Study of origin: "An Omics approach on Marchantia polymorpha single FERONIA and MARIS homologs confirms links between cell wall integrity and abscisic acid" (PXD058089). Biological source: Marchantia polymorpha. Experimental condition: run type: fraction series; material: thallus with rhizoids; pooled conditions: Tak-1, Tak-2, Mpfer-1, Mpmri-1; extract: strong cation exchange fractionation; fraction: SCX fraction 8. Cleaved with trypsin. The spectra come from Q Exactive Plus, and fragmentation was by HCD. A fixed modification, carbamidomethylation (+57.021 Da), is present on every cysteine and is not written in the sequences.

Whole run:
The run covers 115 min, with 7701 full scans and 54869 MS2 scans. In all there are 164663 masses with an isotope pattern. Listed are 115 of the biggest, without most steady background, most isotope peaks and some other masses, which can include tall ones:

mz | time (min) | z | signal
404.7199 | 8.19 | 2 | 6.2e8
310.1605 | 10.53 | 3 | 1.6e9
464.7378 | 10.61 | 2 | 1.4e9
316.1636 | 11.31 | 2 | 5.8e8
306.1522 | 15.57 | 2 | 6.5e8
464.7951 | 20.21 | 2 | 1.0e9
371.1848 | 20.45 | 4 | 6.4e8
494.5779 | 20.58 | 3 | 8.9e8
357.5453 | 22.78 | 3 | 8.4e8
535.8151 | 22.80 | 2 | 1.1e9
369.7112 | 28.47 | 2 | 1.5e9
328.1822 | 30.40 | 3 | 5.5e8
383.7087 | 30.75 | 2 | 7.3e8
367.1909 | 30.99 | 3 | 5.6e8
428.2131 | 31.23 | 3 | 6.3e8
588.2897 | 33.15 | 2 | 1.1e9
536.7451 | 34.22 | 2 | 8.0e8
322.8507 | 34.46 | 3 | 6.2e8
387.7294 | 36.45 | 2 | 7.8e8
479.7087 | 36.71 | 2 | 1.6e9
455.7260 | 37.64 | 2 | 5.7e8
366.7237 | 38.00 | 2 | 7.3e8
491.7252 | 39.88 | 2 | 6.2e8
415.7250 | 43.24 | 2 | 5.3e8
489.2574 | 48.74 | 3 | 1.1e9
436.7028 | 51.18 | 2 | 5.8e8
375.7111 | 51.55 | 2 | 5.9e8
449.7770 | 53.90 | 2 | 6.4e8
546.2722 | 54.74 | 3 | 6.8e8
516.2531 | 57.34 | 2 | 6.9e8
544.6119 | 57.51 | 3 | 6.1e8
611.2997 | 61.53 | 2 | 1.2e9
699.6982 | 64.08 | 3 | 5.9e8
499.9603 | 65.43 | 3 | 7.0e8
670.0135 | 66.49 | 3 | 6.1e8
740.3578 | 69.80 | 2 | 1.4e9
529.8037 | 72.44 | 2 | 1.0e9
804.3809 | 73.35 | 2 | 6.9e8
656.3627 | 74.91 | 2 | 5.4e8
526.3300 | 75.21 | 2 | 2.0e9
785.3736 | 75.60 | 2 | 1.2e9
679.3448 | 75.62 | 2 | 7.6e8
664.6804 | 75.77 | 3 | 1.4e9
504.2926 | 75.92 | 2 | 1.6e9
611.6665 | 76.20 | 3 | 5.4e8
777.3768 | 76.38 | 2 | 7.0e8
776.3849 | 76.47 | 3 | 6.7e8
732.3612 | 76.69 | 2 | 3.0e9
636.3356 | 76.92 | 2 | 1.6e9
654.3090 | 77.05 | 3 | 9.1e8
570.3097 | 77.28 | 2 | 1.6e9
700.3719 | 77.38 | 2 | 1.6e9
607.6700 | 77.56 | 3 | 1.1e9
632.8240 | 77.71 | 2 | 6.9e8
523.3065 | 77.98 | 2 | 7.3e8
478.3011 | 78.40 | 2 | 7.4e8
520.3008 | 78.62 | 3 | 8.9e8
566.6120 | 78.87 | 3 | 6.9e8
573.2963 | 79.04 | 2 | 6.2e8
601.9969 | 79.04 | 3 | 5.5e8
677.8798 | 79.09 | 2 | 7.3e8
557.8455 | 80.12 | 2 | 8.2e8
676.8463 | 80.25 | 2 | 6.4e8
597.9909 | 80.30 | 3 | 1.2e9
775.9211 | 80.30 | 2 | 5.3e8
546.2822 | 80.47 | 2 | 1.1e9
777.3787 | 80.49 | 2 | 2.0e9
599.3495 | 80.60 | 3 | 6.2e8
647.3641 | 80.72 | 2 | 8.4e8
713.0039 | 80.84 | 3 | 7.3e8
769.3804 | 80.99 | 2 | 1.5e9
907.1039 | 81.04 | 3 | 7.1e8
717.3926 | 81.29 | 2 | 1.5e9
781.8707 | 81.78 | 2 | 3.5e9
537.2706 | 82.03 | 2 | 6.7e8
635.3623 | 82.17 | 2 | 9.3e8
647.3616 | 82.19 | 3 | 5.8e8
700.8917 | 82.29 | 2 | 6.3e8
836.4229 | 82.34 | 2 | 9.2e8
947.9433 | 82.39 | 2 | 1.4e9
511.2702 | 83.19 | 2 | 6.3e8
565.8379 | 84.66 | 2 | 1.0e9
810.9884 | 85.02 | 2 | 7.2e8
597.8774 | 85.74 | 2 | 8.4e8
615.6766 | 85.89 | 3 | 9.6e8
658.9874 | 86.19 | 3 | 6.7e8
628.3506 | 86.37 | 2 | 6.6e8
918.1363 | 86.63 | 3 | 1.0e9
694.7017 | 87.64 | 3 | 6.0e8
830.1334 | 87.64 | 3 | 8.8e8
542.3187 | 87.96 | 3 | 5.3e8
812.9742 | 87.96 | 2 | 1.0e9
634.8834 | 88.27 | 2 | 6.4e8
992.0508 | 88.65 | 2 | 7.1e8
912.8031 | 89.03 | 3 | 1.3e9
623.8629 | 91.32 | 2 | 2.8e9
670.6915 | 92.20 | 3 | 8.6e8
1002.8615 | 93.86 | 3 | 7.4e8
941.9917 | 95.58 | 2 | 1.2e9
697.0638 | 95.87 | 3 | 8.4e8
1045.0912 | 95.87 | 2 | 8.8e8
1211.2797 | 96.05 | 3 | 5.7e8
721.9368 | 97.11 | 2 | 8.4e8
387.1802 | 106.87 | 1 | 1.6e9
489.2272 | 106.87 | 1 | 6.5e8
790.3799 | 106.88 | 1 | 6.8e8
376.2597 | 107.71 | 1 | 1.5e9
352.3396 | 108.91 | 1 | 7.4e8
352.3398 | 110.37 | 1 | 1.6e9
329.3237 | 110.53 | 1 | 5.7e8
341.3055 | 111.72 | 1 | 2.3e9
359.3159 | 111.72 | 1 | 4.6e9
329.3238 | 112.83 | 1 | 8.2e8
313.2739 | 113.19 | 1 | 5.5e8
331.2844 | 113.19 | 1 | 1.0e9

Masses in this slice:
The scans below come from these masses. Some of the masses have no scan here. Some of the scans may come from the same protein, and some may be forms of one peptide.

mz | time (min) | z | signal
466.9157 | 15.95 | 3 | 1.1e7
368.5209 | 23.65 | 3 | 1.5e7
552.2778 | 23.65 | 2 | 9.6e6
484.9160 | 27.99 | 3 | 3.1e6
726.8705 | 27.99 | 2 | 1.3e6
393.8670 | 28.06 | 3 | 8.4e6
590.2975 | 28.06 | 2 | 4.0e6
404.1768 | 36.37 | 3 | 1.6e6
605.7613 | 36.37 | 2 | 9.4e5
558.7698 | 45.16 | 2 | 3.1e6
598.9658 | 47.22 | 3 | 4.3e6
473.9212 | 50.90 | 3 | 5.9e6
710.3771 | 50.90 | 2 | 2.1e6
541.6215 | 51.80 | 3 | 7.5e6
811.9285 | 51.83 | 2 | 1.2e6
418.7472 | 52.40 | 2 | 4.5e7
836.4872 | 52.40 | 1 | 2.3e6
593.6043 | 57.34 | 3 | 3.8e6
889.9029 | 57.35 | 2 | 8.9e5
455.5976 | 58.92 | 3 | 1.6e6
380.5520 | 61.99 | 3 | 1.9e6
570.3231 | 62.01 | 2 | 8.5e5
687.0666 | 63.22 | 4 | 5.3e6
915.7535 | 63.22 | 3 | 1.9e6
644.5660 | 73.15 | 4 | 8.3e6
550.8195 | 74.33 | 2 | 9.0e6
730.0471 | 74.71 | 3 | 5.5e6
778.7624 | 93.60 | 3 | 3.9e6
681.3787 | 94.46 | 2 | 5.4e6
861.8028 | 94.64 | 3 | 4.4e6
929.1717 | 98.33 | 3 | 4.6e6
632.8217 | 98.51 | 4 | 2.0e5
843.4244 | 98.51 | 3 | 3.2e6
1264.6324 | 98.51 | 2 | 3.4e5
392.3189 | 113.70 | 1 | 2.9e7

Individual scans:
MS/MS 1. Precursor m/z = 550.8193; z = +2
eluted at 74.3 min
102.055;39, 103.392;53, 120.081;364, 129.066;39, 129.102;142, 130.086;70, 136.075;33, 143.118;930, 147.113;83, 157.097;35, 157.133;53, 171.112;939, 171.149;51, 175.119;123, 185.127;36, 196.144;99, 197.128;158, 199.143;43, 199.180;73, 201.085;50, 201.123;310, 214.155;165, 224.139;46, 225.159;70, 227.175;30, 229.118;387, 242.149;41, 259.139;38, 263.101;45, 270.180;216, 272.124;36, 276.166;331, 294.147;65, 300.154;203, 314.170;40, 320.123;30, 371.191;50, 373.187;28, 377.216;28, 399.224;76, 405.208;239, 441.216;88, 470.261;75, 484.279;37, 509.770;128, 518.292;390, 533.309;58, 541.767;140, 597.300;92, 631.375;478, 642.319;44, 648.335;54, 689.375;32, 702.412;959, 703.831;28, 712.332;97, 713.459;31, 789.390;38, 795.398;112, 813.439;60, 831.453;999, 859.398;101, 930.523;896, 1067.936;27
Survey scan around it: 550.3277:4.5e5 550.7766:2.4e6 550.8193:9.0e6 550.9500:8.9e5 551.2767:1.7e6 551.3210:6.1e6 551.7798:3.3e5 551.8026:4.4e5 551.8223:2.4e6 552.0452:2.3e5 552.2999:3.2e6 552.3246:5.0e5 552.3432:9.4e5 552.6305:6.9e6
Ion assignments:
102.055	immonium E
143.118	a2
157.133	int AL-CO
171.112	b2
171.149	int VV-CO
175.119	y1
185.127	int AL
199.143	int VV
199.180	int LL-CO
201.085	int EA
201.123	int VE-CO
227.175	int LL
229.118	int VE
259.139	y2-NH3
270.180	b3
276.166	y2
300.154	int VEA
314.170	int EAL
399.224	b4
405.208	y3
470.261	b5
518.292	y4
631.375	y5
702.412	y6
813.439	y7-H2O
831.453	y7
930.523	y8
Potential peptides:
1. AVVEALLETR, probability 99%
From: phosphomevalonate kinase (MARPO_0108s0066, A0A2R6WCY0)

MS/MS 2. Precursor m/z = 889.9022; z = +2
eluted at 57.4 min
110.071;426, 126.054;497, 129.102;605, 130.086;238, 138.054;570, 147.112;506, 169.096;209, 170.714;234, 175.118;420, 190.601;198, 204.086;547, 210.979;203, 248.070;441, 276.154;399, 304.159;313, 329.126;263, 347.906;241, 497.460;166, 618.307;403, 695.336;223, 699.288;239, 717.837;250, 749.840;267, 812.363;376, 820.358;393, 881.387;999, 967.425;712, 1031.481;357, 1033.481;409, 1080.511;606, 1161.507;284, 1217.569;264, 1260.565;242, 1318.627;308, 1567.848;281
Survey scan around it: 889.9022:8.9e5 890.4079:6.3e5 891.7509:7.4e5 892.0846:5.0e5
Ion assignments:
110.071	immonium H
129.102	y1-H2O
130.086	y1-NH3
147.112	y1
248.070	b2
276.154	y2
329.126	b3-H2O
618.307	y5
699.288	b6
812.363	b7
820.358	y7
881.387	precursor-NH3^2
967.425	y8
1080.511	y9
1161.507	b10
1217.569	y10
1260.565	b11
1318.627	y11
Potential peptides:
1. CSVNTHLFSDVNEEK, probability 99%
From: Pyruvate, phosphate dikinase regulatory protein, chloroplastic (Mp_5g04170, A0AAF6BET2)

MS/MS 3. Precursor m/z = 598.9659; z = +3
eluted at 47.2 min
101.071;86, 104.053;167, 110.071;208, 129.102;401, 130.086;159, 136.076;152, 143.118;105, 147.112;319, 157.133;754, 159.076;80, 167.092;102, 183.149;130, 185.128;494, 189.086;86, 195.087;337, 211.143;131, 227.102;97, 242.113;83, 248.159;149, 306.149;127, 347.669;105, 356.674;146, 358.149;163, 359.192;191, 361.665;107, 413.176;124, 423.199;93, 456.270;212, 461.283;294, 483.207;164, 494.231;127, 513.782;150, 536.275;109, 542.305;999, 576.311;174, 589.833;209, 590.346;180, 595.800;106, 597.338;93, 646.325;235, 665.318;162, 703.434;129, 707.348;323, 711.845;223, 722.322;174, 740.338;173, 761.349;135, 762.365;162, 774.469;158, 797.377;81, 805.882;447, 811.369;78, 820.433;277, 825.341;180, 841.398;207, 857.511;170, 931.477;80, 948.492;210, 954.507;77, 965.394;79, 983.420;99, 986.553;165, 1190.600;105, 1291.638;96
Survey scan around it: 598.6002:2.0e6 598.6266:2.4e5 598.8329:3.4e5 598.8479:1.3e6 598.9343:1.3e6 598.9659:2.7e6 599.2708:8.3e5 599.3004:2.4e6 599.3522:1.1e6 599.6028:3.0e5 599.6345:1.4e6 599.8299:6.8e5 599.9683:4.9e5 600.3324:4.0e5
Ion assignments:
101.071	immonium Q
104.053	immonium M
129.102	y1-H2O
130.086	y1-NH3
147.112	y1
157.133	a2
159.076	int AS
185.128	b2
189.086	int ST
461.283	y4
576.311	y5
595.800	y10^2
646.325	y11^2
707.348	y6
711.845	y12^2
762.365	y13^2
797.377	y14-NH3^2
805.882	y14^2
820.433	y7
841.398	y15^2
948.492	y8
1190.600	y10
1291.638	y11
Potential peptides:
1. LASTMTNQQLMDTGRK, probability 99%
From: Novel plant SNARE 1 (MpNPSN1, A0A0H5BKL0)
Another precursor seems to contribute: GLDHAIGLTATK, 2+, precursor 598.84. Ions: y2 248.159, b4 423.199, b5 494.231, y6 590.346, y7 703.434, y8 774.469

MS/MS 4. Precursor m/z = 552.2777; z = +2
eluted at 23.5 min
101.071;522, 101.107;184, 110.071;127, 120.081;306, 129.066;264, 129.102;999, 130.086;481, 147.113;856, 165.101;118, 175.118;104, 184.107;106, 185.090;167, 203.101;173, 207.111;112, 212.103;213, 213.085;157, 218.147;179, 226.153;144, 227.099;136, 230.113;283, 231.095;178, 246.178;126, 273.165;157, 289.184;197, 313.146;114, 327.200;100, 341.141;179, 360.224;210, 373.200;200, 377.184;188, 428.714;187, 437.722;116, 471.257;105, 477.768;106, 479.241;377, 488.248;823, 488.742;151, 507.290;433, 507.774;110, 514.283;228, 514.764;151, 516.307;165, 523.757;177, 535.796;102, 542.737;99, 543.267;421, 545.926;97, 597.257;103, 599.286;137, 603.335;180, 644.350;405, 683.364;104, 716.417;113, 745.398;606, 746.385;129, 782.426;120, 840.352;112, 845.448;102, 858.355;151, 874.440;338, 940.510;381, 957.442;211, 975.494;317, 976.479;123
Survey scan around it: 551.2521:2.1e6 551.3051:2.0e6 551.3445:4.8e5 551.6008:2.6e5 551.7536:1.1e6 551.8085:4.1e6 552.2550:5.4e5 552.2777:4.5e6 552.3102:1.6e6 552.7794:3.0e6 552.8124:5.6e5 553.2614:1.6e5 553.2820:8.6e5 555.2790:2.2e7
Ion assignments:
101.071	a2
101.107	immonium K
110.071	immonium H
120.081	immonium F
129.066	b2
129.102	y1-H2O
130.086	y1-NH3
147.113	y1
212.103	b3-H2O
230.113	b3
246.178	y2
341.141	b4-H2O
360.224	y3
373.200	y6^2
428.714	y7-H2O^2
437.722	y7^2
479.241	y8-H2O^2
488.248	y8^2
507.290	y4
514.764	y9-H2O^2
543.267	precursor-H2O^2
597.257	b6
644.350	y5
745.398	y6
840.352	b8-H2O
874.440	y7
957.442	b9
975.494	y8
Potential peptides:
1. GATETHFNVK, probability 99%
From: Fe-S metabolism associated domain-containing protein (AXG93_4201s1300, A0A176WB74)

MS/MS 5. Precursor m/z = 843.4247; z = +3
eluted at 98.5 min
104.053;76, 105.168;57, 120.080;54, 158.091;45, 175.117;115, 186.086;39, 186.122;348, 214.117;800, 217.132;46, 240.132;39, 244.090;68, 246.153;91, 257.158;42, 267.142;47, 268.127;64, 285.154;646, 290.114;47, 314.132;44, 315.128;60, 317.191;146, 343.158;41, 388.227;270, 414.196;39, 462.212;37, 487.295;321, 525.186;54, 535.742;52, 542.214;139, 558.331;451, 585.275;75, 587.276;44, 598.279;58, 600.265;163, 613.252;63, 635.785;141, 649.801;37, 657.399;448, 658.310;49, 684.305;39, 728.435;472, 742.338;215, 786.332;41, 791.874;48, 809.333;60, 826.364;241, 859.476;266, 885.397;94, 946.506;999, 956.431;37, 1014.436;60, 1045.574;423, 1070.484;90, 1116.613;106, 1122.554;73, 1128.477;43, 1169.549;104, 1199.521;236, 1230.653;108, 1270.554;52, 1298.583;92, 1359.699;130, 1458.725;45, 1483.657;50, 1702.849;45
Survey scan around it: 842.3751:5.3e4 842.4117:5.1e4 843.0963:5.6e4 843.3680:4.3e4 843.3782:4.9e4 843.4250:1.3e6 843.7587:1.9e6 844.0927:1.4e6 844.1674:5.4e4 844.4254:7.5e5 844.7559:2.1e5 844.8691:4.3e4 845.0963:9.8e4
Ion assignments:
104.053	immonium M
120.080	immonium F
158.091	y1-NH3
175.117	y1
186.086	int NA
186.122	a2
214.117	b2
244.090	int EN
246.153	y2
257.158	a3
267.142	b3-H2O
268.127	b3-NH3
285.154	b3
290.114	int SMA
314.132	int PSE
315.128	int ENA
317.191	y3
343.158	int VEN
388.227	y4
414.196	int VENA
487.295	y5
542.214	int PSEGGN
558.331	y6
587.276	int PFVEN
598.279	b6
657.399	y7
658.310	int PFVENA
728.435	y8
809.333	b9-NH3
826.364	b9
859.476	y9
946.506	y10
1045.574	y11
1070.484	b11
1116.613	y12
1122.554	y23^2
1169.549	b12
1230.653	y13
1298.583	b13
1359.699	y14
1483.657	b15
Potential peptides:
1. NVAPSEGGNPFVENAVSMAVAVAAAR, probability 99%
From: phosphomevalonate kinase (MARPO_0108s0066, A0A2R6WCY0)

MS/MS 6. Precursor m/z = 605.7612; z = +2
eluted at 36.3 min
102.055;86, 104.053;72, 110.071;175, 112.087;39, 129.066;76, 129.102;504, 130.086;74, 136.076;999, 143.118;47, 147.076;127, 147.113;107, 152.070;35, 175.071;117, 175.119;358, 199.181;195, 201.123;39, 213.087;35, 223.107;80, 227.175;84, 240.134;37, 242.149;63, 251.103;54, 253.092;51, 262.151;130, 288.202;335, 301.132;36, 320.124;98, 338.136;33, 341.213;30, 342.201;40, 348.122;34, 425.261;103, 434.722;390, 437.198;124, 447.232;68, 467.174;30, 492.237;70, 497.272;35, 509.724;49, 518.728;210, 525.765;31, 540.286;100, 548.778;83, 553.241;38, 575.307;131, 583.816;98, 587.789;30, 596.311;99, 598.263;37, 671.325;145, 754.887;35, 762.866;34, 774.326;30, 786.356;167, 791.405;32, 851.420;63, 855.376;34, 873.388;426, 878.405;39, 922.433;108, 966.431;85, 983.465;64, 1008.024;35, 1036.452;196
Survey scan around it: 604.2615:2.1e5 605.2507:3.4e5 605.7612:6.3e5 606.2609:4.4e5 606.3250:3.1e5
Ion assignments:
104.053	immonium M
110.071	immonium H
112.087	immonium R-NH3
136.076	immonium Y
147.076	a2
175.071	b2
175.119	y1
223.107	int SY-CO
251.103	int SY
253.092	int DH
288.202	y2
320.124	b3-H2O
338.136	b3
425.261	y3
437.198	y7^2
509.724	y8-H2O^2
518.728	y8^2
540.286	y4
553.241	y9-H2O^2
671.325	y5
786.356	y6
855.376	y7-H2O
873.388	y7
1036.452	y8
Potential peptides:
1. SSYSDMDHIR, probability 99%
From: Pyruvate, phosphate dikinase regulatory protein, chloroplastic (Mp_5g04170, A0AAF6BET2)

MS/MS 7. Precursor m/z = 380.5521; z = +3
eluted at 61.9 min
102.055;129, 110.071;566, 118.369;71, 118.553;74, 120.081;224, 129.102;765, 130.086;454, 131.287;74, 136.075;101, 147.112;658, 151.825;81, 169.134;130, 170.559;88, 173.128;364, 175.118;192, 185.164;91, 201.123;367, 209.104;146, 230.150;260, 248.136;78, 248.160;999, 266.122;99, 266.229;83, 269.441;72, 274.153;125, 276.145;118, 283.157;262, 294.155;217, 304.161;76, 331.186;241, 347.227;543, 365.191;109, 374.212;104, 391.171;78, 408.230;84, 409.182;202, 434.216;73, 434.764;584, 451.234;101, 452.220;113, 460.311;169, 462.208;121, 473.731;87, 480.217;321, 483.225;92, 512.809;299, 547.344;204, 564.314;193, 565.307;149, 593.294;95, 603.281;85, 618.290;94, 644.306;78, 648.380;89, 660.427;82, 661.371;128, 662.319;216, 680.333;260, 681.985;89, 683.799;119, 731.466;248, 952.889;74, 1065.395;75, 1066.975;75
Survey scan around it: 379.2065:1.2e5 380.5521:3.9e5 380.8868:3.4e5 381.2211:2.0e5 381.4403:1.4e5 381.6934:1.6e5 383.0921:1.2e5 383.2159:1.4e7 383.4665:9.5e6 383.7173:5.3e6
Ion assignments:
110.071	immonium H
129.102	y1-H2O
130.086	y1-NH3
147.112	y1
173.128	int LS-CO
201.123	int LS
209.104	int HA
230.150	y2-H2O
248.160	y2
294.155	int GVH
347.227	y3
365.191	int GVHA
391.171	b4-H2O
409.182	b4
434.764	y8^2
452.220	a5
460.311	y4
462.208	b5-H2O
480.217	b5
512.809	y10^2
547.344	y5
660.427	y6
662.319	b7-H2O
680.333	b7
731.466	y7
Potential peptides:
1. N[+0.9840]GVHALSLVTK, probability 99%
From: Fe-S metabolism associated domain-containing protein (AXG93_4201s1300, A0A176WB74)

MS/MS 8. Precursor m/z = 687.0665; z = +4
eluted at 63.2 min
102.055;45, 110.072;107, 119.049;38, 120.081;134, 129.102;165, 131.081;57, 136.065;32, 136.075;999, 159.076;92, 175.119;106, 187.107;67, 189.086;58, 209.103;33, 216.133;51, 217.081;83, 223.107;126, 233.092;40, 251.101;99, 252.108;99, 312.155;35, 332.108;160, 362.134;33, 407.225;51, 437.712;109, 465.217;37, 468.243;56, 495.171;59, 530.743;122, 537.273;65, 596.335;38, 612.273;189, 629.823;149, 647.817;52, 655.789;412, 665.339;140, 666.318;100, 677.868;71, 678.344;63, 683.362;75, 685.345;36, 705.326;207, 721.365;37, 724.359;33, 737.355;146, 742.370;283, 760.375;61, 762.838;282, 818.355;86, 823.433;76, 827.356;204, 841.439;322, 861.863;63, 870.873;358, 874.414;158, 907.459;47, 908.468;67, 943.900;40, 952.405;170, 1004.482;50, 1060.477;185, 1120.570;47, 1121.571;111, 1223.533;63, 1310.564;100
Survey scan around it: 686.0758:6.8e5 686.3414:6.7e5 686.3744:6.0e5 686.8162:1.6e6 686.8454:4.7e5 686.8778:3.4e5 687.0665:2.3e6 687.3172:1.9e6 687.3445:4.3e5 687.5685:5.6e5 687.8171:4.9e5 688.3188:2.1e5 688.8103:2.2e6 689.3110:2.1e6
Ion assignments:
102.055	immonium E
110.072	immonium H
131.081	a2
136.075	immonium Y
159.076	b2
175.119	y1
187.107	int VS
189.086	int SE-CO
209.103	int HA
216.133	int SK
217.081	int SE
223.107	int YS-CO
233.092	int YS-H2O
251.101	int YS
312.155	int PVD
332.108	int SED
437.712	y7^2
468.243	int PVDGV
495.171	int YSED
530.743	y9^2
537.273	y4
612.273	y10^2
655.789	y11^2
666.318	y5
685.345	b7
705.326	y12^2
724.359	b8-H2O
737.355	y6
742.370	b8
762.838	y13^2
818.355	y14-H2O^2
823.433	b9-H2O
827.356	y14^2
841.439	b9
861.863	y15-H2O^2
870.873	y15^2
874.414	y7
943.900	y16-NH3^2
952.405	y16^2
1060.477	y9
1223.533	y10
1310.564	y11
Potential peptides:
1. ASSKPVDGVYSEDVSYGEHAEQYAR isolated at M+1, probability 99%
From: Alpha/beta hydrolase fold-3 domain-containing protein (MARPO_0055s0044, A0A2R6WV81)

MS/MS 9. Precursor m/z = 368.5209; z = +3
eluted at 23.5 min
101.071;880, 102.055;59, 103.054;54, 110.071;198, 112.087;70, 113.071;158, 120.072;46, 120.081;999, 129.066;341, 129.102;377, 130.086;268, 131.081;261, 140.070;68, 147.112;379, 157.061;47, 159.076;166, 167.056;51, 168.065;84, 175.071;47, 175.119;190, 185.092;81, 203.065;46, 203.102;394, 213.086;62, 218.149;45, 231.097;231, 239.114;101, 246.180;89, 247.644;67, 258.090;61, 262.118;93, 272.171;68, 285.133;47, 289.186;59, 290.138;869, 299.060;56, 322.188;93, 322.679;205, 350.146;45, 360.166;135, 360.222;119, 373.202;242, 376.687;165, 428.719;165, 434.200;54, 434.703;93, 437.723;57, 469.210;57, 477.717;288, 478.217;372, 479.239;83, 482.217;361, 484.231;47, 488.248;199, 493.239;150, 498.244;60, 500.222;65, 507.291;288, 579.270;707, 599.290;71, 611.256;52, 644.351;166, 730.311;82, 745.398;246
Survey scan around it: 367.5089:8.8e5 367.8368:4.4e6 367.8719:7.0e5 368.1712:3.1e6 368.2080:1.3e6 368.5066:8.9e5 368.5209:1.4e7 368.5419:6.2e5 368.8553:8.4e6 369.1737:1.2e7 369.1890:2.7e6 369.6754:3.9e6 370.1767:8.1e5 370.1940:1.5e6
Same neutral mass as scan 4, in a different charge state and at about the same time. Recurring here: that scan's y2, y3, y4, y5, y6, y6^2, y7^2 and y8^2.
Ion assignments:
101.071	a2
102.055	immonium E
110.071	immonium H
120.081	immonium F
129.066	b2
129.102	y1-H2O
130.086	y1-NH3
147.112	y1
203.102	int TE-CO
213.086	int TE-H2O
231.097	int TE
239.114	int TH
246.180	y2
262.118	int FN
285.133	int HF
322.679	y5^2
360.222	y3
373.202	y6^2
428.719	y7-H2O^2
437.723	y7^2
479.239	y8-H2O^2
488.248	y8^2
498.244	int HFNV
500.222	int THFN
507.291	y4
644.351	y5
745.398	y6
Potential peptides:
1. GATETHFNVK, probability 99%
From: Fe-S metabolism associated domain-containing protein (AXG93_4201s1300, A0A176WB74)

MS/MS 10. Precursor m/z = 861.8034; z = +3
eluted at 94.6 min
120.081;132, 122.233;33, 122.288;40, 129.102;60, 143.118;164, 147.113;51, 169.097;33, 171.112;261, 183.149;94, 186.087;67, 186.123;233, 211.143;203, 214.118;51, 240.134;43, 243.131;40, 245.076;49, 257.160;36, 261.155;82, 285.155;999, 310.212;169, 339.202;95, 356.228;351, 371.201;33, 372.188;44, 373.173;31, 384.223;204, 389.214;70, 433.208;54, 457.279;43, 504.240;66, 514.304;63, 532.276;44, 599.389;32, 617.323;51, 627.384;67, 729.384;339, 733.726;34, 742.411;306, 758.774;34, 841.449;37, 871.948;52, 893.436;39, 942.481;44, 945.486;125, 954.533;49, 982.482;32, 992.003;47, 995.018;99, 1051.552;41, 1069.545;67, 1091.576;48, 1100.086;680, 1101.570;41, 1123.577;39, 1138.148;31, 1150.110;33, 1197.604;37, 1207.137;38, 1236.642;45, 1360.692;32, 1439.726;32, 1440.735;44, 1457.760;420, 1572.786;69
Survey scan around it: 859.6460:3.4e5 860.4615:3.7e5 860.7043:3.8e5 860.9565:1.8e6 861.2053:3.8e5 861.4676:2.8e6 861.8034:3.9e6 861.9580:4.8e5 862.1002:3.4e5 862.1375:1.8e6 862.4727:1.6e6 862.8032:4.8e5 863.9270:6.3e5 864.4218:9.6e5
Ion assignments:
120.081	immonium F
129.102	y1-H2O
143.118	a2
147.113	y1
171.112	b2
183.149	int PL-CO
186.087	int AN
186.123	int NV-CO
211.143	int PL
214.118	int NV
257.160	a3
261.155	y2
285.155	b3
310.212	int VPL
356.228	a4
371.201	y3-H2O
372.188	y3-NH3
384.223	b4
389.214	y3
433.208	int FGID
457.279	int PLVF
504.240	y4
514.304	int PLVFG
617.323	y5
627.384	int PLVFGI
729.384	y12^2
871.948	y15^2
893.436	y7
945.486	y16^2
995.018	y17^2
1051.552	y18^2
1091.576	y19-NH3^2
1100.086	y19^2
1440.735	y12-NH3
1457.760	y12
1572.786	y13
Potential peptides:
1. VANVPLVFGIDPPKELFEIDQNK isolated at M+1, probability 99%
From: Pyruvate, phosphate dikinase regulatory protein, chloroplastic (Mp_5g04170, A0AAF6BET2)

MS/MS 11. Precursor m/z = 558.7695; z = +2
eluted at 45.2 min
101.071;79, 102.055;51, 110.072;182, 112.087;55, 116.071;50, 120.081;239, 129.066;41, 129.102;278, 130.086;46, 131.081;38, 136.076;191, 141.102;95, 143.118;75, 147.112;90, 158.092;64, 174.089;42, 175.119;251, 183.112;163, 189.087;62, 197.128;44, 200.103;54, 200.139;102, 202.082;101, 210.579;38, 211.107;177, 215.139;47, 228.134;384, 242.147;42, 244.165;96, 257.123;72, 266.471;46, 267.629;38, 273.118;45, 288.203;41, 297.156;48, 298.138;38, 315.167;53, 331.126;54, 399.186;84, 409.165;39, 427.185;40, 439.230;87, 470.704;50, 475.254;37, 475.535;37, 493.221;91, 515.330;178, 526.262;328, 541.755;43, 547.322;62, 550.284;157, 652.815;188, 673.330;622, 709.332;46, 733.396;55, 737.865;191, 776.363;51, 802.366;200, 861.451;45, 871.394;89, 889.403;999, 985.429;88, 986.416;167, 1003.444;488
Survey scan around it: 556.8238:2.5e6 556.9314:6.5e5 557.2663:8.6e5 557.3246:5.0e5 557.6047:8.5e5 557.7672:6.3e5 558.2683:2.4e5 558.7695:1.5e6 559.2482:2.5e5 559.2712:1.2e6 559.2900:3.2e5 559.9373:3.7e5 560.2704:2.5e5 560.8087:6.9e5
Ion assignments:
102.055	immonium E
112.087	immonium R-NH3
120.081	immonium F
136.076	immonium Y
158.092	y1-NH3
174.089	int NS-CO
175.119	y1
189.087	int ST
200.139	a2
202.082	int NS
211.107	b2-NH3
228.134	b2
297.156	b3-H2O
298.138	b3-NH3
315.167	b3
331.126	int NSE
427.185	b4-NH3
439.230	y3
493.221	y8-H2O^2
526.262	y4
673.330	y5
802.366	y6
871.394	y7-H2O
889.403	y7
985.429	y8-H2O
986.416	y8-NH3
1003.444	y8
Potential peptides:
1. INSEFSTYR, probability 99%
From: DUF676 domain-containing protein (Mp_4g08030, A0AAF6B7M4)

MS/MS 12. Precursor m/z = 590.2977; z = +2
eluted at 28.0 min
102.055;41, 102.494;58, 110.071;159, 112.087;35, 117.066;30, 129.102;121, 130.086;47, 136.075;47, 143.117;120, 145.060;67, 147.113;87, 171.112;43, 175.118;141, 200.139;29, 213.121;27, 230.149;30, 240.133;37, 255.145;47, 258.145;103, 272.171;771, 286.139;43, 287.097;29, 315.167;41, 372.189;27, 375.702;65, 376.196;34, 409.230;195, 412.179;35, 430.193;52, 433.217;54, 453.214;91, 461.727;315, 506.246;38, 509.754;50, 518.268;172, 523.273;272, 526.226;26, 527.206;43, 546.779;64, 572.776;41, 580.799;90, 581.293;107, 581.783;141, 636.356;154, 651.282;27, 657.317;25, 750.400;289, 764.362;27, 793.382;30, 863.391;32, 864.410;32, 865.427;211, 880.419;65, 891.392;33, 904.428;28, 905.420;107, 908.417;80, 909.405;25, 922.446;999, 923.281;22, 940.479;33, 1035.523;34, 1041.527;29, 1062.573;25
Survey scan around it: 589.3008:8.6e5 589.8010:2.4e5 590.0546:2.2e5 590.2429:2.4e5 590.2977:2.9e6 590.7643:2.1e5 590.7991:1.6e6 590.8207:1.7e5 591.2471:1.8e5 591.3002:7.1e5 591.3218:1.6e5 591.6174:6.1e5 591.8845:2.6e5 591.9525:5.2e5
Ion assignments:
110.071	immonium H
112.087	immonium R-NH3
117.066	a2
143.117	int GI-CO
145.060	b2
171.112	int GI
175.118	y1
230.149	a3
240.133	b3-H2O
255.145	y2-NH3
258.145	b3
272.171	y2
286.139	int IGD
287.097	int GDN
315.167	b4
375.702	y6^2
409.230	y3
412.179	b5-H2O
430.193	b5
433.217	y7^2
453.214	y8-NH3^2
461.727	y8^2
506.246	y4-NH3
509.754	y9-NH3^2
518.268	y9^2
523.273	y4
526.226	b6-H2O
527.206	b6-NH3
546.779	y10^2
581.293	precursor-H2O^2
581.783	precursor-NH3^2
636.356	y5
657.317	b7
750.400	y6
865.427	y7
880.419	a9
891.392	b9-NH3
904.428	y8-H2O
905.420	y8-NH3
908.417	b9
922.446	y8
1035.523	y9
Potential peptides:
1. SGIGDNLNHPR, probability 99%
From: DUF676 domain-containing protein (Mp_4g08030, A0AAF6B7M4)

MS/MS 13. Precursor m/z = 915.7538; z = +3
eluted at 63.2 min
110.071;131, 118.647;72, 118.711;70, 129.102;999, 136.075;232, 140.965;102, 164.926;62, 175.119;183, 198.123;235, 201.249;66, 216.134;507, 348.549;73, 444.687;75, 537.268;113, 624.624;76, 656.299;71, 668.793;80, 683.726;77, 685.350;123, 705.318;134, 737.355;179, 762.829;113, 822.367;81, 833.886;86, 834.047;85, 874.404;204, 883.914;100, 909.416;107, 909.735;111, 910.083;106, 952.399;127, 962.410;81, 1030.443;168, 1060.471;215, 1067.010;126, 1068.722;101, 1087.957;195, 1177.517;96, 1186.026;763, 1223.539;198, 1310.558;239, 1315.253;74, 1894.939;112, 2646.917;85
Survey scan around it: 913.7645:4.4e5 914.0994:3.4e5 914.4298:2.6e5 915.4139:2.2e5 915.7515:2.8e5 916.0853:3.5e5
Ion assignments:
110.071	immonium H
136.075	immonium Y
175.119	y1
198.123	int SK-H2O
216.134	int SK
537.268	y4
685.350	b7
705.318	y12^2
737.355	y6
762.829	y13^2
833.886	b16-H2O^2
874.404	y7
909.416	precursor-H2O^3
909.735	precursor-NH3^3
952.399	y16^2
1030.443	y18^2
1060.471	y9
1087.957	y19^2
1177.517	y21-NH3^2
1186.026	y21^2
1223.539	y10
1310.558	y11
Potential peptides:
1. ASSKPVDGVYSEDVSYGEHAEQYAR isolated at M+1, probability 99%
From: Alpha/beta hydrolase fold-3 domain-containing protein (MARPO_0055s0044, A0A2R6WV81)

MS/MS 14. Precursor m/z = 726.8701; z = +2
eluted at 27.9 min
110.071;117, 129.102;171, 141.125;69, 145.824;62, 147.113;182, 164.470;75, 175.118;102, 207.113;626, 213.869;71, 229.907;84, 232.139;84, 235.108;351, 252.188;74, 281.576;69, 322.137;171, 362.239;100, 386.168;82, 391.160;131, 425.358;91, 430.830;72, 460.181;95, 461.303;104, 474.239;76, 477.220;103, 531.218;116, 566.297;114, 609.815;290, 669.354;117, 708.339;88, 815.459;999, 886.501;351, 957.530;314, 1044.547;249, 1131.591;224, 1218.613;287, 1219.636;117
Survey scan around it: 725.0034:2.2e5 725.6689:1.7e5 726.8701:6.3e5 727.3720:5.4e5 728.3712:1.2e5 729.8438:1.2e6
Ion assignments:
129.102	y1-H2O
147.113	y1
207.113	a2
235.108	b2
322.137	b3
362.239	y3
391.160	b4-H2O
461.303	y4
566.297	y11^2
609.815	y12^2
669.354	int PEQVSK
815.459	y7
886.501	y8
957.530	y9
1044.547	y10
1131.591	y11
1218.613	y12
Potential peptides:
1. SFSSSAAPEQVSKK, probability 99%
From: Fe-S metabolism associated domain-containing protein (AXG93_4201s1300, A0A176WB74)

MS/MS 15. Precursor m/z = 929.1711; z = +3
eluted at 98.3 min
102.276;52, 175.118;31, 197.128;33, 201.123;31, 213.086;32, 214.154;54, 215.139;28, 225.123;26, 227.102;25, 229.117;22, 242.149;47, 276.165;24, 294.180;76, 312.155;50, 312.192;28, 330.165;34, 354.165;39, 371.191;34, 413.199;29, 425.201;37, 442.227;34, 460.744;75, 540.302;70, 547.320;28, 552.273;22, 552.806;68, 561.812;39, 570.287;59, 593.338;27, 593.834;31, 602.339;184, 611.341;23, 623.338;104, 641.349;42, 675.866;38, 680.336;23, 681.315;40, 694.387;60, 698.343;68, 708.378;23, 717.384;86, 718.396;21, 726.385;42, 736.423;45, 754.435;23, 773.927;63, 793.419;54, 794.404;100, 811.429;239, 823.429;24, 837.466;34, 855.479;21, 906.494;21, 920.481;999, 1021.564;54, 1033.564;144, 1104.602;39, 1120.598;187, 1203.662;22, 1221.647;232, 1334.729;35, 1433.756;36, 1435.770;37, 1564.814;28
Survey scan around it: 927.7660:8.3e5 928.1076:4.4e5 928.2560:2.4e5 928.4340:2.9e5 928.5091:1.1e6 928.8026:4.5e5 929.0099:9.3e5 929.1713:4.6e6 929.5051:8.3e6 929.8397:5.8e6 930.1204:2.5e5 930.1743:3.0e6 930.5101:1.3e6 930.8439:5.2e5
Ion assignments:
175.118	y1
197.128	int LT-H2O
201.123	int TV
214.154	a2
215.139	int LT
225.123	b2-NH3
227.102	int PE
229.117	int VE
242.149	b2
276.165	y2
294.180	int PLT-H2O
312.155	int TVE-H2O
312.192	int PLT
330.165	int TVE
354.165	b3-NH3
371.191	b3
425.201	b4-NH3
442.227	b4
460.744	y8^2
540.302	int PLTVE
547.320	y5
552.273	b5-H2O
570.287	b5
641.349	int PLTVET
680.336	b6-H2O
681.315	b6-NH3
694.387	y6
698.343	b6
718.396	y13^2
793.419	b7-H2O
794.404	b7-NH3
811.429	b7
823.429	y7
920.481	y8
1021.564	b9
1033.564	y9
1104.602	b10-H2O
1120.598	y10
1203.662	b11-H2O
1221.647	y11
1334.729	y12
1433.756	b13-H2O
1435.770	y13
1564.814	y14
Potential peptides:
1. QIEAQQLPLTVETLTSLPEFSAITR, probability 99%
From: phosphomevalonate kinase (MARPO_0108s0066, A0A2R6WCY0)

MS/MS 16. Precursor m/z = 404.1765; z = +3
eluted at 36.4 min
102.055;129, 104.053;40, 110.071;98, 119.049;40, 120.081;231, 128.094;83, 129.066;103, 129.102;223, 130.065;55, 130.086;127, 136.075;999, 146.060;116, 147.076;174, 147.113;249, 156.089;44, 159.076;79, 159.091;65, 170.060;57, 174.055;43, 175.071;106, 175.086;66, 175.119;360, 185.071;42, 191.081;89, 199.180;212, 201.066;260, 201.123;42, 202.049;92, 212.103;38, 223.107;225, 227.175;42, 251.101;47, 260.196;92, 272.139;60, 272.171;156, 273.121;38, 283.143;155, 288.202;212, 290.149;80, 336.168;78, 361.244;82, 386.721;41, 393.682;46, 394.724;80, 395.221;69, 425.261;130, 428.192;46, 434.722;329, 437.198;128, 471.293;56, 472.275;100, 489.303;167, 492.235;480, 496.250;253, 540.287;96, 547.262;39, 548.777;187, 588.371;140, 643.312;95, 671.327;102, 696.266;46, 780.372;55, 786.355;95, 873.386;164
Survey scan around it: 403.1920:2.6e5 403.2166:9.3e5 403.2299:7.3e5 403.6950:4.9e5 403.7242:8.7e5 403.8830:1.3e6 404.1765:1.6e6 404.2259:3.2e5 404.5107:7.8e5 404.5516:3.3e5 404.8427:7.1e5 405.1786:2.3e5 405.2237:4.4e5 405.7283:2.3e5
The same neutral mass as scan 6, in a different charge state and at about the same time. Recurring here: that scan's y1, y2, y3, y4, y5, y6, y7 and y7^2.
Ion assignments:
104.053	immonium M
110.071	immonium H
136.075	immonium Y
147.076	a2
175.071	b2
175.119	y1
288.202	y2
336.168	y5^2
393.682	y6^2
425.261	y3
428.192	y7-H2O^2
437.198	y7^2
540.287	y4
671.327	y5
786.355	y6
873.386	y7
Potential peptides:
1. SSYSDMDHIR, probability 99%
From: Pyruvate, phosphate dikinase regulatory protein, chloroplastic (Mp_5g04170, A0AAF6BET2)

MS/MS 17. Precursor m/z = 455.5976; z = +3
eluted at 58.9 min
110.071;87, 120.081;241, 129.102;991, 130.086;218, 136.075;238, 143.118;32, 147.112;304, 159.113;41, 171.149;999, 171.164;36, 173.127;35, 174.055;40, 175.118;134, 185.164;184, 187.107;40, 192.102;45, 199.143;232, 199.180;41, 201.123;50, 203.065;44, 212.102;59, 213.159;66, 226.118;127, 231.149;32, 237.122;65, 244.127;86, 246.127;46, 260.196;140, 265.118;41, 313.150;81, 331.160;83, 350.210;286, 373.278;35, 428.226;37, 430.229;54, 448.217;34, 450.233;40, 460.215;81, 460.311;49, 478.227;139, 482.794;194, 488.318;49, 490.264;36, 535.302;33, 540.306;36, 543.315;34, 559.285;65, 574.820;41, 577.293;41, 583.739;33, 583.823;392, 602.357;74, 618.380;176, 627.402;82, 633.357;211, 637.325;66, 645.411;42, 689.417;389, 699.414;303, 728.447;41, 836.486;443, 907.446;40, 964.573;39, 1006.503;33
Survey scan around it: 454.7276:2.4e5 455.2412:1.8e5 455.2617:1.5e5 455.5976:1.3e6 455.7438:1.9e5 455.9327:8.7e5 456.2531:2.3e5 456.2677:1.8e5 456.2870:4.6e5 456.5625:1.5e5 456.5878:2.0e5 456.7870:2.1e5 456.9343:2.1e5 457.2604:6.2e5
Ion assignments:
120.081	immonium F
129.102	y1-H2O
130.086	y1-NH3
147.112	y1
159.113	int VS-CO
171.149	a2
173.127	int SL-CO
187.107	int VS
199.143	b2
201.123	int SL
203.065	int SD
244.127	int DK
260.196	y2
313.150	int SDK-H2O
331.160	int SDK
373.278	y3
430.229	int VSDK
460.311	y4
478.227	int SDKF
482.794	y9^2
540.306	y10^2
574.820	y11-H2O^2
583.823	y11^2
618.380	y6
633.357	y12^2
689.417	y7
836.486	y8
964.573	y9
Potential peptides:
1. VVSDKFAGTSLIK, probability 99%
From: Fe-S metabolism associated domain-containing protein (AXG93_4201s1300, A0A176WB74)

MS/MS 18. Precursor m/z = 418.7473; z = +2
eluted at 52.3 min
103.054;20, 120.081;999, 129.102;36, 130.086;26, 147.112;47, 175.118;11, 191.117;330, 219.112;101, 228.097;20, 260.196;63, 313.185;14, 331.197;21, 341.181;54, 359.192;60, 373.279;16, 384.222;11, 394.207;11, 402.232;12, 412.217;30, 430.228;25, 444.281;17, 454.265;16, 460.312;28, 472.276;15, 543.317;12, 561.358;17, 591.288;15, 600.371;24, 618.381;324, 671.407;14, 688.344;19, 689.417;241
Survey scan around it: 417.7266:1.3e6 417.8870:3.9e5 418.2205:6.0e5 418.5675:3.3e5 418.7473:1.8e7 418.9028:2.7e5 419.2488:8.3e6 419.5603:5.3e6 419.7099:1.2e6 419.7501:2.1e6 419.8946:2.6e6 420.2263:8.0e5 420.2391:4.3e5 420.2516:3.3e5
Compared with scan 17, this peptide measures about 528.29 Da lighter. The peaks in common include scan 17's y1, y2, y3, y4, y6 and y7.
Ion assignments:
120.081	immonium F
129.102	y1-H2O
130.086	y1-NH3
147.112	y1
191.117	a2
219.112	b2
260.196	y2
359.192	int GTSL
373.279	y3
460.312	y4
561.358	y5
600.371	y6-H2O
618.381	y6
671.407	y7-H2O
689.417	y7
Potential peptides:
1. FAGTSLIK, probability 99%
From: Fe-S metabolism associated domain-containing protein (AXG93_4201s1300, A0A176WB74)

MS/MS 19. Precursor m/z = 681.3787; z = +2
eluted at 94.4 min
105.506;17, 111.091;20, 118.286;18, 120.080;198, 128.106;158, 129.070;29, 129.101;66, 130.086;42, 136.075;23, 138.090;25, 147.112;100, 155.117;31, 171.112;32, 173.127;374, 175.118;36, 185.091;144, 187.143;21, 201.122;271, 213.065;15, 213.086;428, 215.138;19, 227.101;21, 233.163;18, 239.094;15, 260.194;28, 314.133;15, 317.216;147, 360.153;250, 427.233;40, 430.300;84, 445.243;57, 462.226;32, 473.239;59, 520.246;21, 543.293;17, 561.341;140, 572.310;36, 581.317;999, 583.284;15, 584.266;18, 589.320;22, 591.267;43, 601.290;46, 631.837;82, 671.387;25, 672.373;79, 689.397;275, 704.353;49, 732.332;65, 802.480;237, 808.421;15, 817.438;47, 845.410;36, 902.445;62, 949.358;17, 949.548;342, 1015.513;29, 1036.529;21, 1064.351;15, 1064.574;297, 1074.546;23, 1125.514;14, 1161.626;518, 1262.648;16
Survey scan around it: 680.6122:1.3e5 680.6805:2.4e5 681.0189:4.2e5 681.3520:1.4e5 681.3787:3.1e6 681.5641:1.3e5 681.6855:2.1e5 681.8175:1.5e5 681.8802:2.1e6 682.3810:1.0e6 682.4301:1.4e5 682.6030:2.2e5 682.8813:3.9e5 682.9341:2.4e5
Ion assignments:
120.080	immonium F
129.101	y1-H2O
130.086	y1-NH3
147.112	y1
171.112	int LG
173.127	a2
185.091	int PD-CO
201.122	b2
213.086	int PD
260.194	y2
314.133	int TPD
317.216	y3
360.153	int PDF
430.300	y4
473.239	int PDFI
561.341	y5
572.310	y10-H2O^2
581.317	y10^2
601.290	int PDFIQ
631.837	y11^2
672.373	precursor-H2O^2
689.397	y6
732.332	int PDFIQM
802.480	y7
949.548	y8
1064.574	y9
1161.626	y10
Potential peptides:
1. VTPDFIQMLGLK, probability 99%
From: Fe-S metabolism associated domain-containing protein (AXG93_4201s1300, A0A176WB74)

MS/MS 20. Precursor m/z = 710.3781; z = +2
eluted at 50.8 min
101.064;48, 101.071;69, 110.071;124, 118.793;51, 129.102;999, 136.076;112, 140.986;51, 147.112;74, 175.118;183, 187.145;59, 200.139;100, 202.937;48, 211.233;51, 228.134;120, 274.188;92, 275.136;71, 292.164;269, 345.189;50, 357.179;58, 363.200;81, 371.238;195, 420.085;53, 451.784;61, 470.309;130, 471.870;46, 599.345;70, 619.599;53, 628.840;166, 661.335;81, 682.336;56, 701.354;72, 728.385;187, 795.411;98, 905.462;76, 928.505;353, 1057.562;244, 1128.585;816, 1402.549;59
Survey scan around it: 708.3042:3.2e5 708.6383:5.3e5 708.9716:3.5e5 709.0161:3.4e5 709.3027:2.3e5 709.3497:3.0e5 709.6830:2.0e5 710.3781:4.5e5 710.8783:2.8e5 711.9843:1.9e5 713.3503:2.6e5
Ion assignments:
136.076	immonium Y
175.118	y1
200.139	int KA
274.188	y2
275.136	b2-NH3
292.164	b2
345.189	b3-H2O
363.200	b3
371.238	y3
470.309	y4
599.345	y5
628.840	y11^2
728.385	y6
928.505	y8
1057.562	y9
1128.585	y10
Potential peptides:
1. YKAESLEEVPVR, probability 99%
From: Alpha/beta hydrolase fold-3 domain-containing protein (MARPO_0055s0044, A0A2R6WV81)

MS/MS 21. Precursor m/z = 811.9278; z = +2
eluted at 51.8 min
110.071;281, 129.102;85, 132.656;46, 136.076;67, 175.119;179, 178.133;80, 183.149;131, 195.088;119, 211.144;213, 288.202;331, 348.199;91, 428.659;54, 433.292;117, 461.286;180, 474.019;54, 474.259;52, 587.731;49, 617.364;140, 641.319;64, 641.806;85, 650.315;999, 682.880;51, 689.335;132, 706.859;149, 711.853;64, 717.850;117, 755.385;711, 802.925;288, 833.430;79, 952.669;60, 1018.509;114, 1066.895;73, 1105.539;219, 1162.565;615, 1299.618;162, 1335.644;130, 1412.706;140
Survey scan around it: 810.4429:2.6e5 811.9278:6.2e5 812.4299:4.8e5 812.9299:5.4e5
Ion assignments:
110.071	immonium H
175.119	y1
183.149	a2
195.088	int HG
211.144	b2
288.202	y2
348.199	int PLH
433.292	a4
461.286	b4
617.364	y5
641.319	y12-H2O^2
641.806	y12-NH3^2
650.315	y12^2
706.859	y13^2
755.385	y14^2
802.925	precursor-H2O^2
833.430	y7
1018.509	y9
1105.539	y10
1162.565	y11
1299.618	y12
1335.644	b13
1412.706	y13
Potential peptides:
1. LPLHGSGQTDTVELR, probability 99%
From: phosphomevalonate kinase (MARPO_0108s0066, A0A2R6WCY0)

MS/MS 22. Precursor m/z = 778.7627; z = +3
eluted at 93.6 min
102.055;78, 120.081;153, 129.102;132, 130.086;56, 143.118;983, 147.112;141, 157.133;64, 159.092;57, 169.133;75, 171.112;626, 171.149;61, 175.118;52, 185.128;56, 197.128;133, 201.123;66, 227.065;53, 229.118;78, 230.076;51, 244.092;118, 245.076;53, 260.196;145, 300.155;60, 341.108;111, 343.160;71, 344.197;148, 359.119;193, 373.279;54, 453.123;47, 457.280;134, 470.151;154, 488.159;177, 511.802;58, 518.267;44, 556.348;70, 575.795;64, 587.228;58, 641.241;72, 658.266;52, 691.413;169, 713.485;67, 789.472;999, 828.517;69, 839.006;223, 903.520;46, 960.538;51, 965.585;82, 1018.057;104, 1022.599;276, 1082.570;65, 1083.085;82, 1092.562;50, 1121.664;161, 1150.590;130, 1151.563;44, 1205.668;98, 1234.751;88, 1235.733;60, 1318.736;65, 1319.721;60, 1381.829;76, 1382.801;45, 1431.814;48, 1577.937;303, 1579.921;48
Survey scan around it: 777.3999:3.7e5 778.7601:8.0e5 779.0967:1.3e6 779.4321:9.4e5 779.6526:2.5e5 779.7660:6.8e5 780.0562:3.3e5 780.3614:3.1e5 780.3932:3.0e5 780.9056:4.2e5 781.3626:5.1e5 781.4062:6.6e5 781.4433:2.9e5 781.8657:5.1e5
Ion assignments:
102.055	immonium E
120.081	immonium F
129.102	y1-H2O
130.086	y1-NH3
143.118	a2
147.112	y1
169.133	int VP-CO
171.112	b2
197.128	int VP
201.123	int VE-CO
227.065	int ED-H2O
229.118	int VE
230.076	int DN
244.092	int NE
245.076	int ED
260.196	y2
300.155	b3
341.108	int EDN-H2O
343.160	int NEV
344.197	int PVF
359.119	int EDN
373.279	y3
457.280	int PVFL
488.159	int EDNE
511.802	y10^2
556.348	int PVFLV
641.241	b6-NH3
658.266	b6
691.413	y13^2
713.485	y7
789.472	y15^2
828.517	y8
839.006	y16^2
903.520	y17^2
1018.057	y19^2
1022.599	y10
1121.664	y11
1234.751	y12
1577.937	y15
Potential peptides:
1. AVEDNEVPVFLVGHDLGGIIIK, probability 99%
From: DUF676 domain-containing protein (Mp_4g08030, A0AAF6B7M4)

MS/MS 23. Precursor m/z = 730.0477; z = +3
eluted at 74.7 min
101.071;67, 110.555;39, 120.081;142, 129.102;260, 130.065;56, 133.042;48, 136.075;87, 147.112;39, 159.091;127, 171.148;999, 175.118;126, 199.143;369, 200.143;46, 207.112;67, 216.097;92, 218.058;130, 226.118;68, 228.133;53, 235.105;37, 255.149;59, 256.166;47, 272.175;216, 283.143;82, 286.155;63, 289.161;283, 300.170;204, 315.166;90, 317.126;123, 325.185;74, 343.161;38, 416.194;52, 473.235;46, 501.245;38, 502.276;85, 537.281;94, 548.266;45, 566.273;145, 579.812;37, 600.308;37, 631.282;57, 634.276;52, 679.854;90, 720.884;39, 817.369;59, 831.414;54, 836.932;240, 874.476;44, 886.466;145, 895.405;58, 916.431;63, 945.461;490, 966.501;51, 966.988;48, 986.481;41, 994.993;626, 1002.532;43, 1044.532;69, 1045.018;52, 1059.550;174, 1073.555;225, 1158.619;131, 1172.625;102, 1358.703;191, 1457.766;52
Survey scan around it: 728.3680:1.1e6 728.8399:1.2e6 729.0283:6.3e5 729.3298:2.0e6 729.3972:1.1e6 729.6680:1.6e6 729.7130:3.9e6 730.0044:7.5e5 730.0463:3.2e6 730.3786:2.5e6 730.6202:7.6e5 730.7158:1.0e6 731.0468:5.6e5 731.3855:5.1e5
Ion assignments:
101.071	immonium Q
133.042	immonium C(cam)
159.091	immonium W
171.148	a2
175.118	y1
199.143	b2
216.097	int SQ
218.058	int GC
228.133	int QV
256.166	b3
286.155	int VW
289.161	y2
315.166	int VSQ
317.126	int VGC
416.194	b4
473.235	y8^2
501.245	int SQVW
537.281	y9^2
634.276	y5
679.854	y11^2
720.884	b13^2
836.932	y14^2
886.466	y15^2
945.461	y8
986.481	y17-NH3^2
994.993	y17^2
1044.532	y18^2
1073.555	y9
1172.625	y10
1358.703	y11
1457.766	y12
Potential peptides:
1. VVGCVSQVWVKPTLTEDNR isolated at M+1, probability 99%
From: Fe-S metabolism associated domain-containing protein (AXG93_4201s1300, A0A176WB74)

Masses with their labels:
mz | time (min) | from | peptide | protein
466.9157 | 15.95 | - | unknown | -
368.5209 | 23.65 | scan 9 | GATETHFNVK | Fe-S metabolism associated domain-containing protein (A0A176WB74)
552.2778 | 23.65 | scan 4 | GATETHFNVK | Fe-S metabolism associated domain-containing protein (A0A176WB74)
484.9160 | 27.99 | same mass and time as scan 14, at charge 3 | SFSSSAAPEQVSKK | Fe-S metabolism associated domain-containing protein (A0A176WB74)
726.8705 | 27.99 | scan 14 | SFSSSAAPEQVSKK | Fe-S metabolism associated domain-containing protein (A0A176WB74)
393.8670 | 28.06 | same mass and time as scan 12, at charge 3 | SGIGDNLNHPR | DUF676 domain-containing protein (A0AAF6B7M4)
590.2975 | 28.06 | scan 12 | SGIGDNLNHPR | DUF676 domain-containing protein (A0AAF6B7M4)
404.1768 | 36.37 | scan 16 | SSYSDMDHIR | Pyruvate, phosphate dikinase regulatory protein, chloroplastic (A0AAF6BET2)
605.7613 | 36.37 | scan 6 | SSYSDMDHIR | Pyruvate, phosphate dikinase regulatory protein, chloroplastic (A0AAF6BET2)
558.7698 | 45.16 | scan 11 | INSEFSTYR | DUF676 domain-containing protein (A0AAF6B7M4)
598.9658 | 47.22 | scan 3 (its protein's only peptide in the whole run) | LASTMTNQQLMDTGRK | MpNPSN1 (rests on one peptide)
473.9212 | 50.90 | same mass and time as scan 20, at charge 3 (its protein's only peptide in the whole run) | YKAESLEEVPVR | Alpha/beta hydrolase fold-3 domain-containing protein (A0A2R6WV81) (rests on one peptide)
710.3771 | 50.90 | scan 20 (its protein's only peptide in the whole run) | YKAESLEEVPVR | Alpha/beta hydrolase fold-3 domain-containing protein (A0A2R6WV81) (rests on one peptide)
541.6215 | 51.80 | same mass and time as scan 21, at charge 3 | LPLHGSGQTDTVELR | phosphomevalonate kinase (A0A2R6WCY0)
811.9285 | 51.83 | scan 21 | LPLHGSGQTDTVELR | phosphomevalonate kinase (A0A2R6WCY0)
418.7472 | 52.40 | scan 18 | FAGTSLIK | Fe-S metabolism associated domain-containing protein (A0A176WB74)
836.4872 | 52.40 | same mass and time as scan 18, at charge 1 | FAGTSLIK | Fe-S metabolism associated domain-containing protein (A0A176WB74)
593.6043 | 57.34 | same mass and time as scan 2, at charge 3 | CSVNTHLFSDVNEEK | Pyruvate, phosphate dikinase regulatory protein, chloroplastic (A0AAF6BET2)
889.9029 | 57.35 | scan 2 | CSVNTHLFSDVNEEK | Pyruvate, phosphate dikinase regulatory protein, chloroplastic (A0AAF6BET2)
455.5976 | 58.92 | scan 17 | VVSDKFAGTSLIK | Fe-S metabolism associated domain-containing protein (A0A176WB74)
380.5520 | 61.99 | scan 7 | N[+0.9840]GVHALSLVTK | Fe-S metabolism associated domain-containing protein (A0A176WB74)
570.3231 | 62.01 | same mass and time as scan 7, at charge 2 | N[+0.9840]GVHALSLVTK | Fe-S metabolism associated domain-containing protein (A0A176WB74)
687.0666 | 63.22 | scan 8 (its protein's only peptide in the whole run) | ASSKPVDGVYSEDVSYGEHAEQYAR isolated at M+1 | Alpha/beta hydrolase fold-3 domain-containing protein (A0A2R6WV81) (rests on one peptide)
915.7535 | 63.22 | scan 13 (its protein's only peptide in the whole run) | ASSKPVDGVYSEDVSYGEHAEQYAR isolated at M+1 | Alpha/beta hydrolase fold-3 domain-containing protein (A0A2R6WV81) (rests on one peptide)
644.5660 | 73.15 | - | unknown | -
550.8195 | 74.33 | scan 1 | AVVEALLETR | phosphomevalonate kinase (A0A2R6WCY0)
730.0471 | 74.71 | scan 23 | VVGCVSQVWVKPTLTEDNR isolated at M+1 | Fe-S metabolism associated domain-containing protein (A0A176WB74)
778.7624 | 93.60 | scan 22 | AVEDNEVPVFLVGHDLGGIIIK | DUF676 domain-containing protein (A0AAF6B7M4)
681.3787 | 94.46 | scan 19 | VTPDFIQMLGLK | Fe-S metabolism associated domain-containing protein (A0A176WB74)
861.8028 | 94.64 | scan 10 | VANVPLVFGIDPPKELFEIDQNK isolated at M+1 | Pyruvate, phosphate dikinase regulatory protein, chloroplastic (A0AAF6BET2)
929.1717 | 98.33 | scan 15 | QIEAQQLPLTVETLTSLPEFSAITR | phosphomevalonate kinase (A0A2R6WCY0)
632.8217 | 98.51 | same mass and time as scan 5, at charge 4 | NVAPSEGGNPFVENAVSMAVAVAAAR | phosphomevalonate kinase (A0A2R6WCY0)
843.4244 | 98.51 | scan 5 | NVAPSEGGNPFVENAVSMAVAVAAAR | phosphomevalonate kinase (A0A2R6WCY0)
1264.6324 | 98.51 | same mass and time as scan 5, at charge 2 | NVAPSEGGNPFVENAVSMAVAVAAAR | phosphomevalonate kinase (A0A2R6WCY0)
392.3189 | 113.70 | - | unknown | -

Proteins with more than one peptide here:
- Scans 1, 5, 15 and 21: 4 peptides of phosphomevalonate kinase (MARPO_0108s0066, A0A2R6WCY0). These scans cover residues 82-107, 140-164, 208-222 and 394-403 of its 512 residues.
- Scans 2, 6, 10 and 16: 3 peptides of Pyruvate, phosphate dikinase regulatory protein, chloroplastic (Mp_5g04170, A0AAF6BET2). These scans cover residues 237-251, 378-400 and 430-439 of its 492 residues.
- Scans 4, 7, 9, 14, 17, 18, 19 and 23: 7 peptides of Fe-S metabolism associated domain-containing protein (AXG93_4201s1300, A0A176WB74). These scans cover residues 143-161, 195-206, 272-285, 319-341 and 356-366 of its 468 residues.
- Scans 8, 13 and 20: 2 peptides of Alpha/beta hydrolase fold-3 domain-containing protein (MARPO_0055s0044, A0A2R6WV81). These scans cover residues 9-20 and 62-86 of its 341 residues.
- Scans 11, 12 and 22: 3 peptides of DUF676 domain-containing protein (Mp_4g08030, A0AAF6B7M4). These scans cover residues 136-157 and 231-250 of its 351 residues.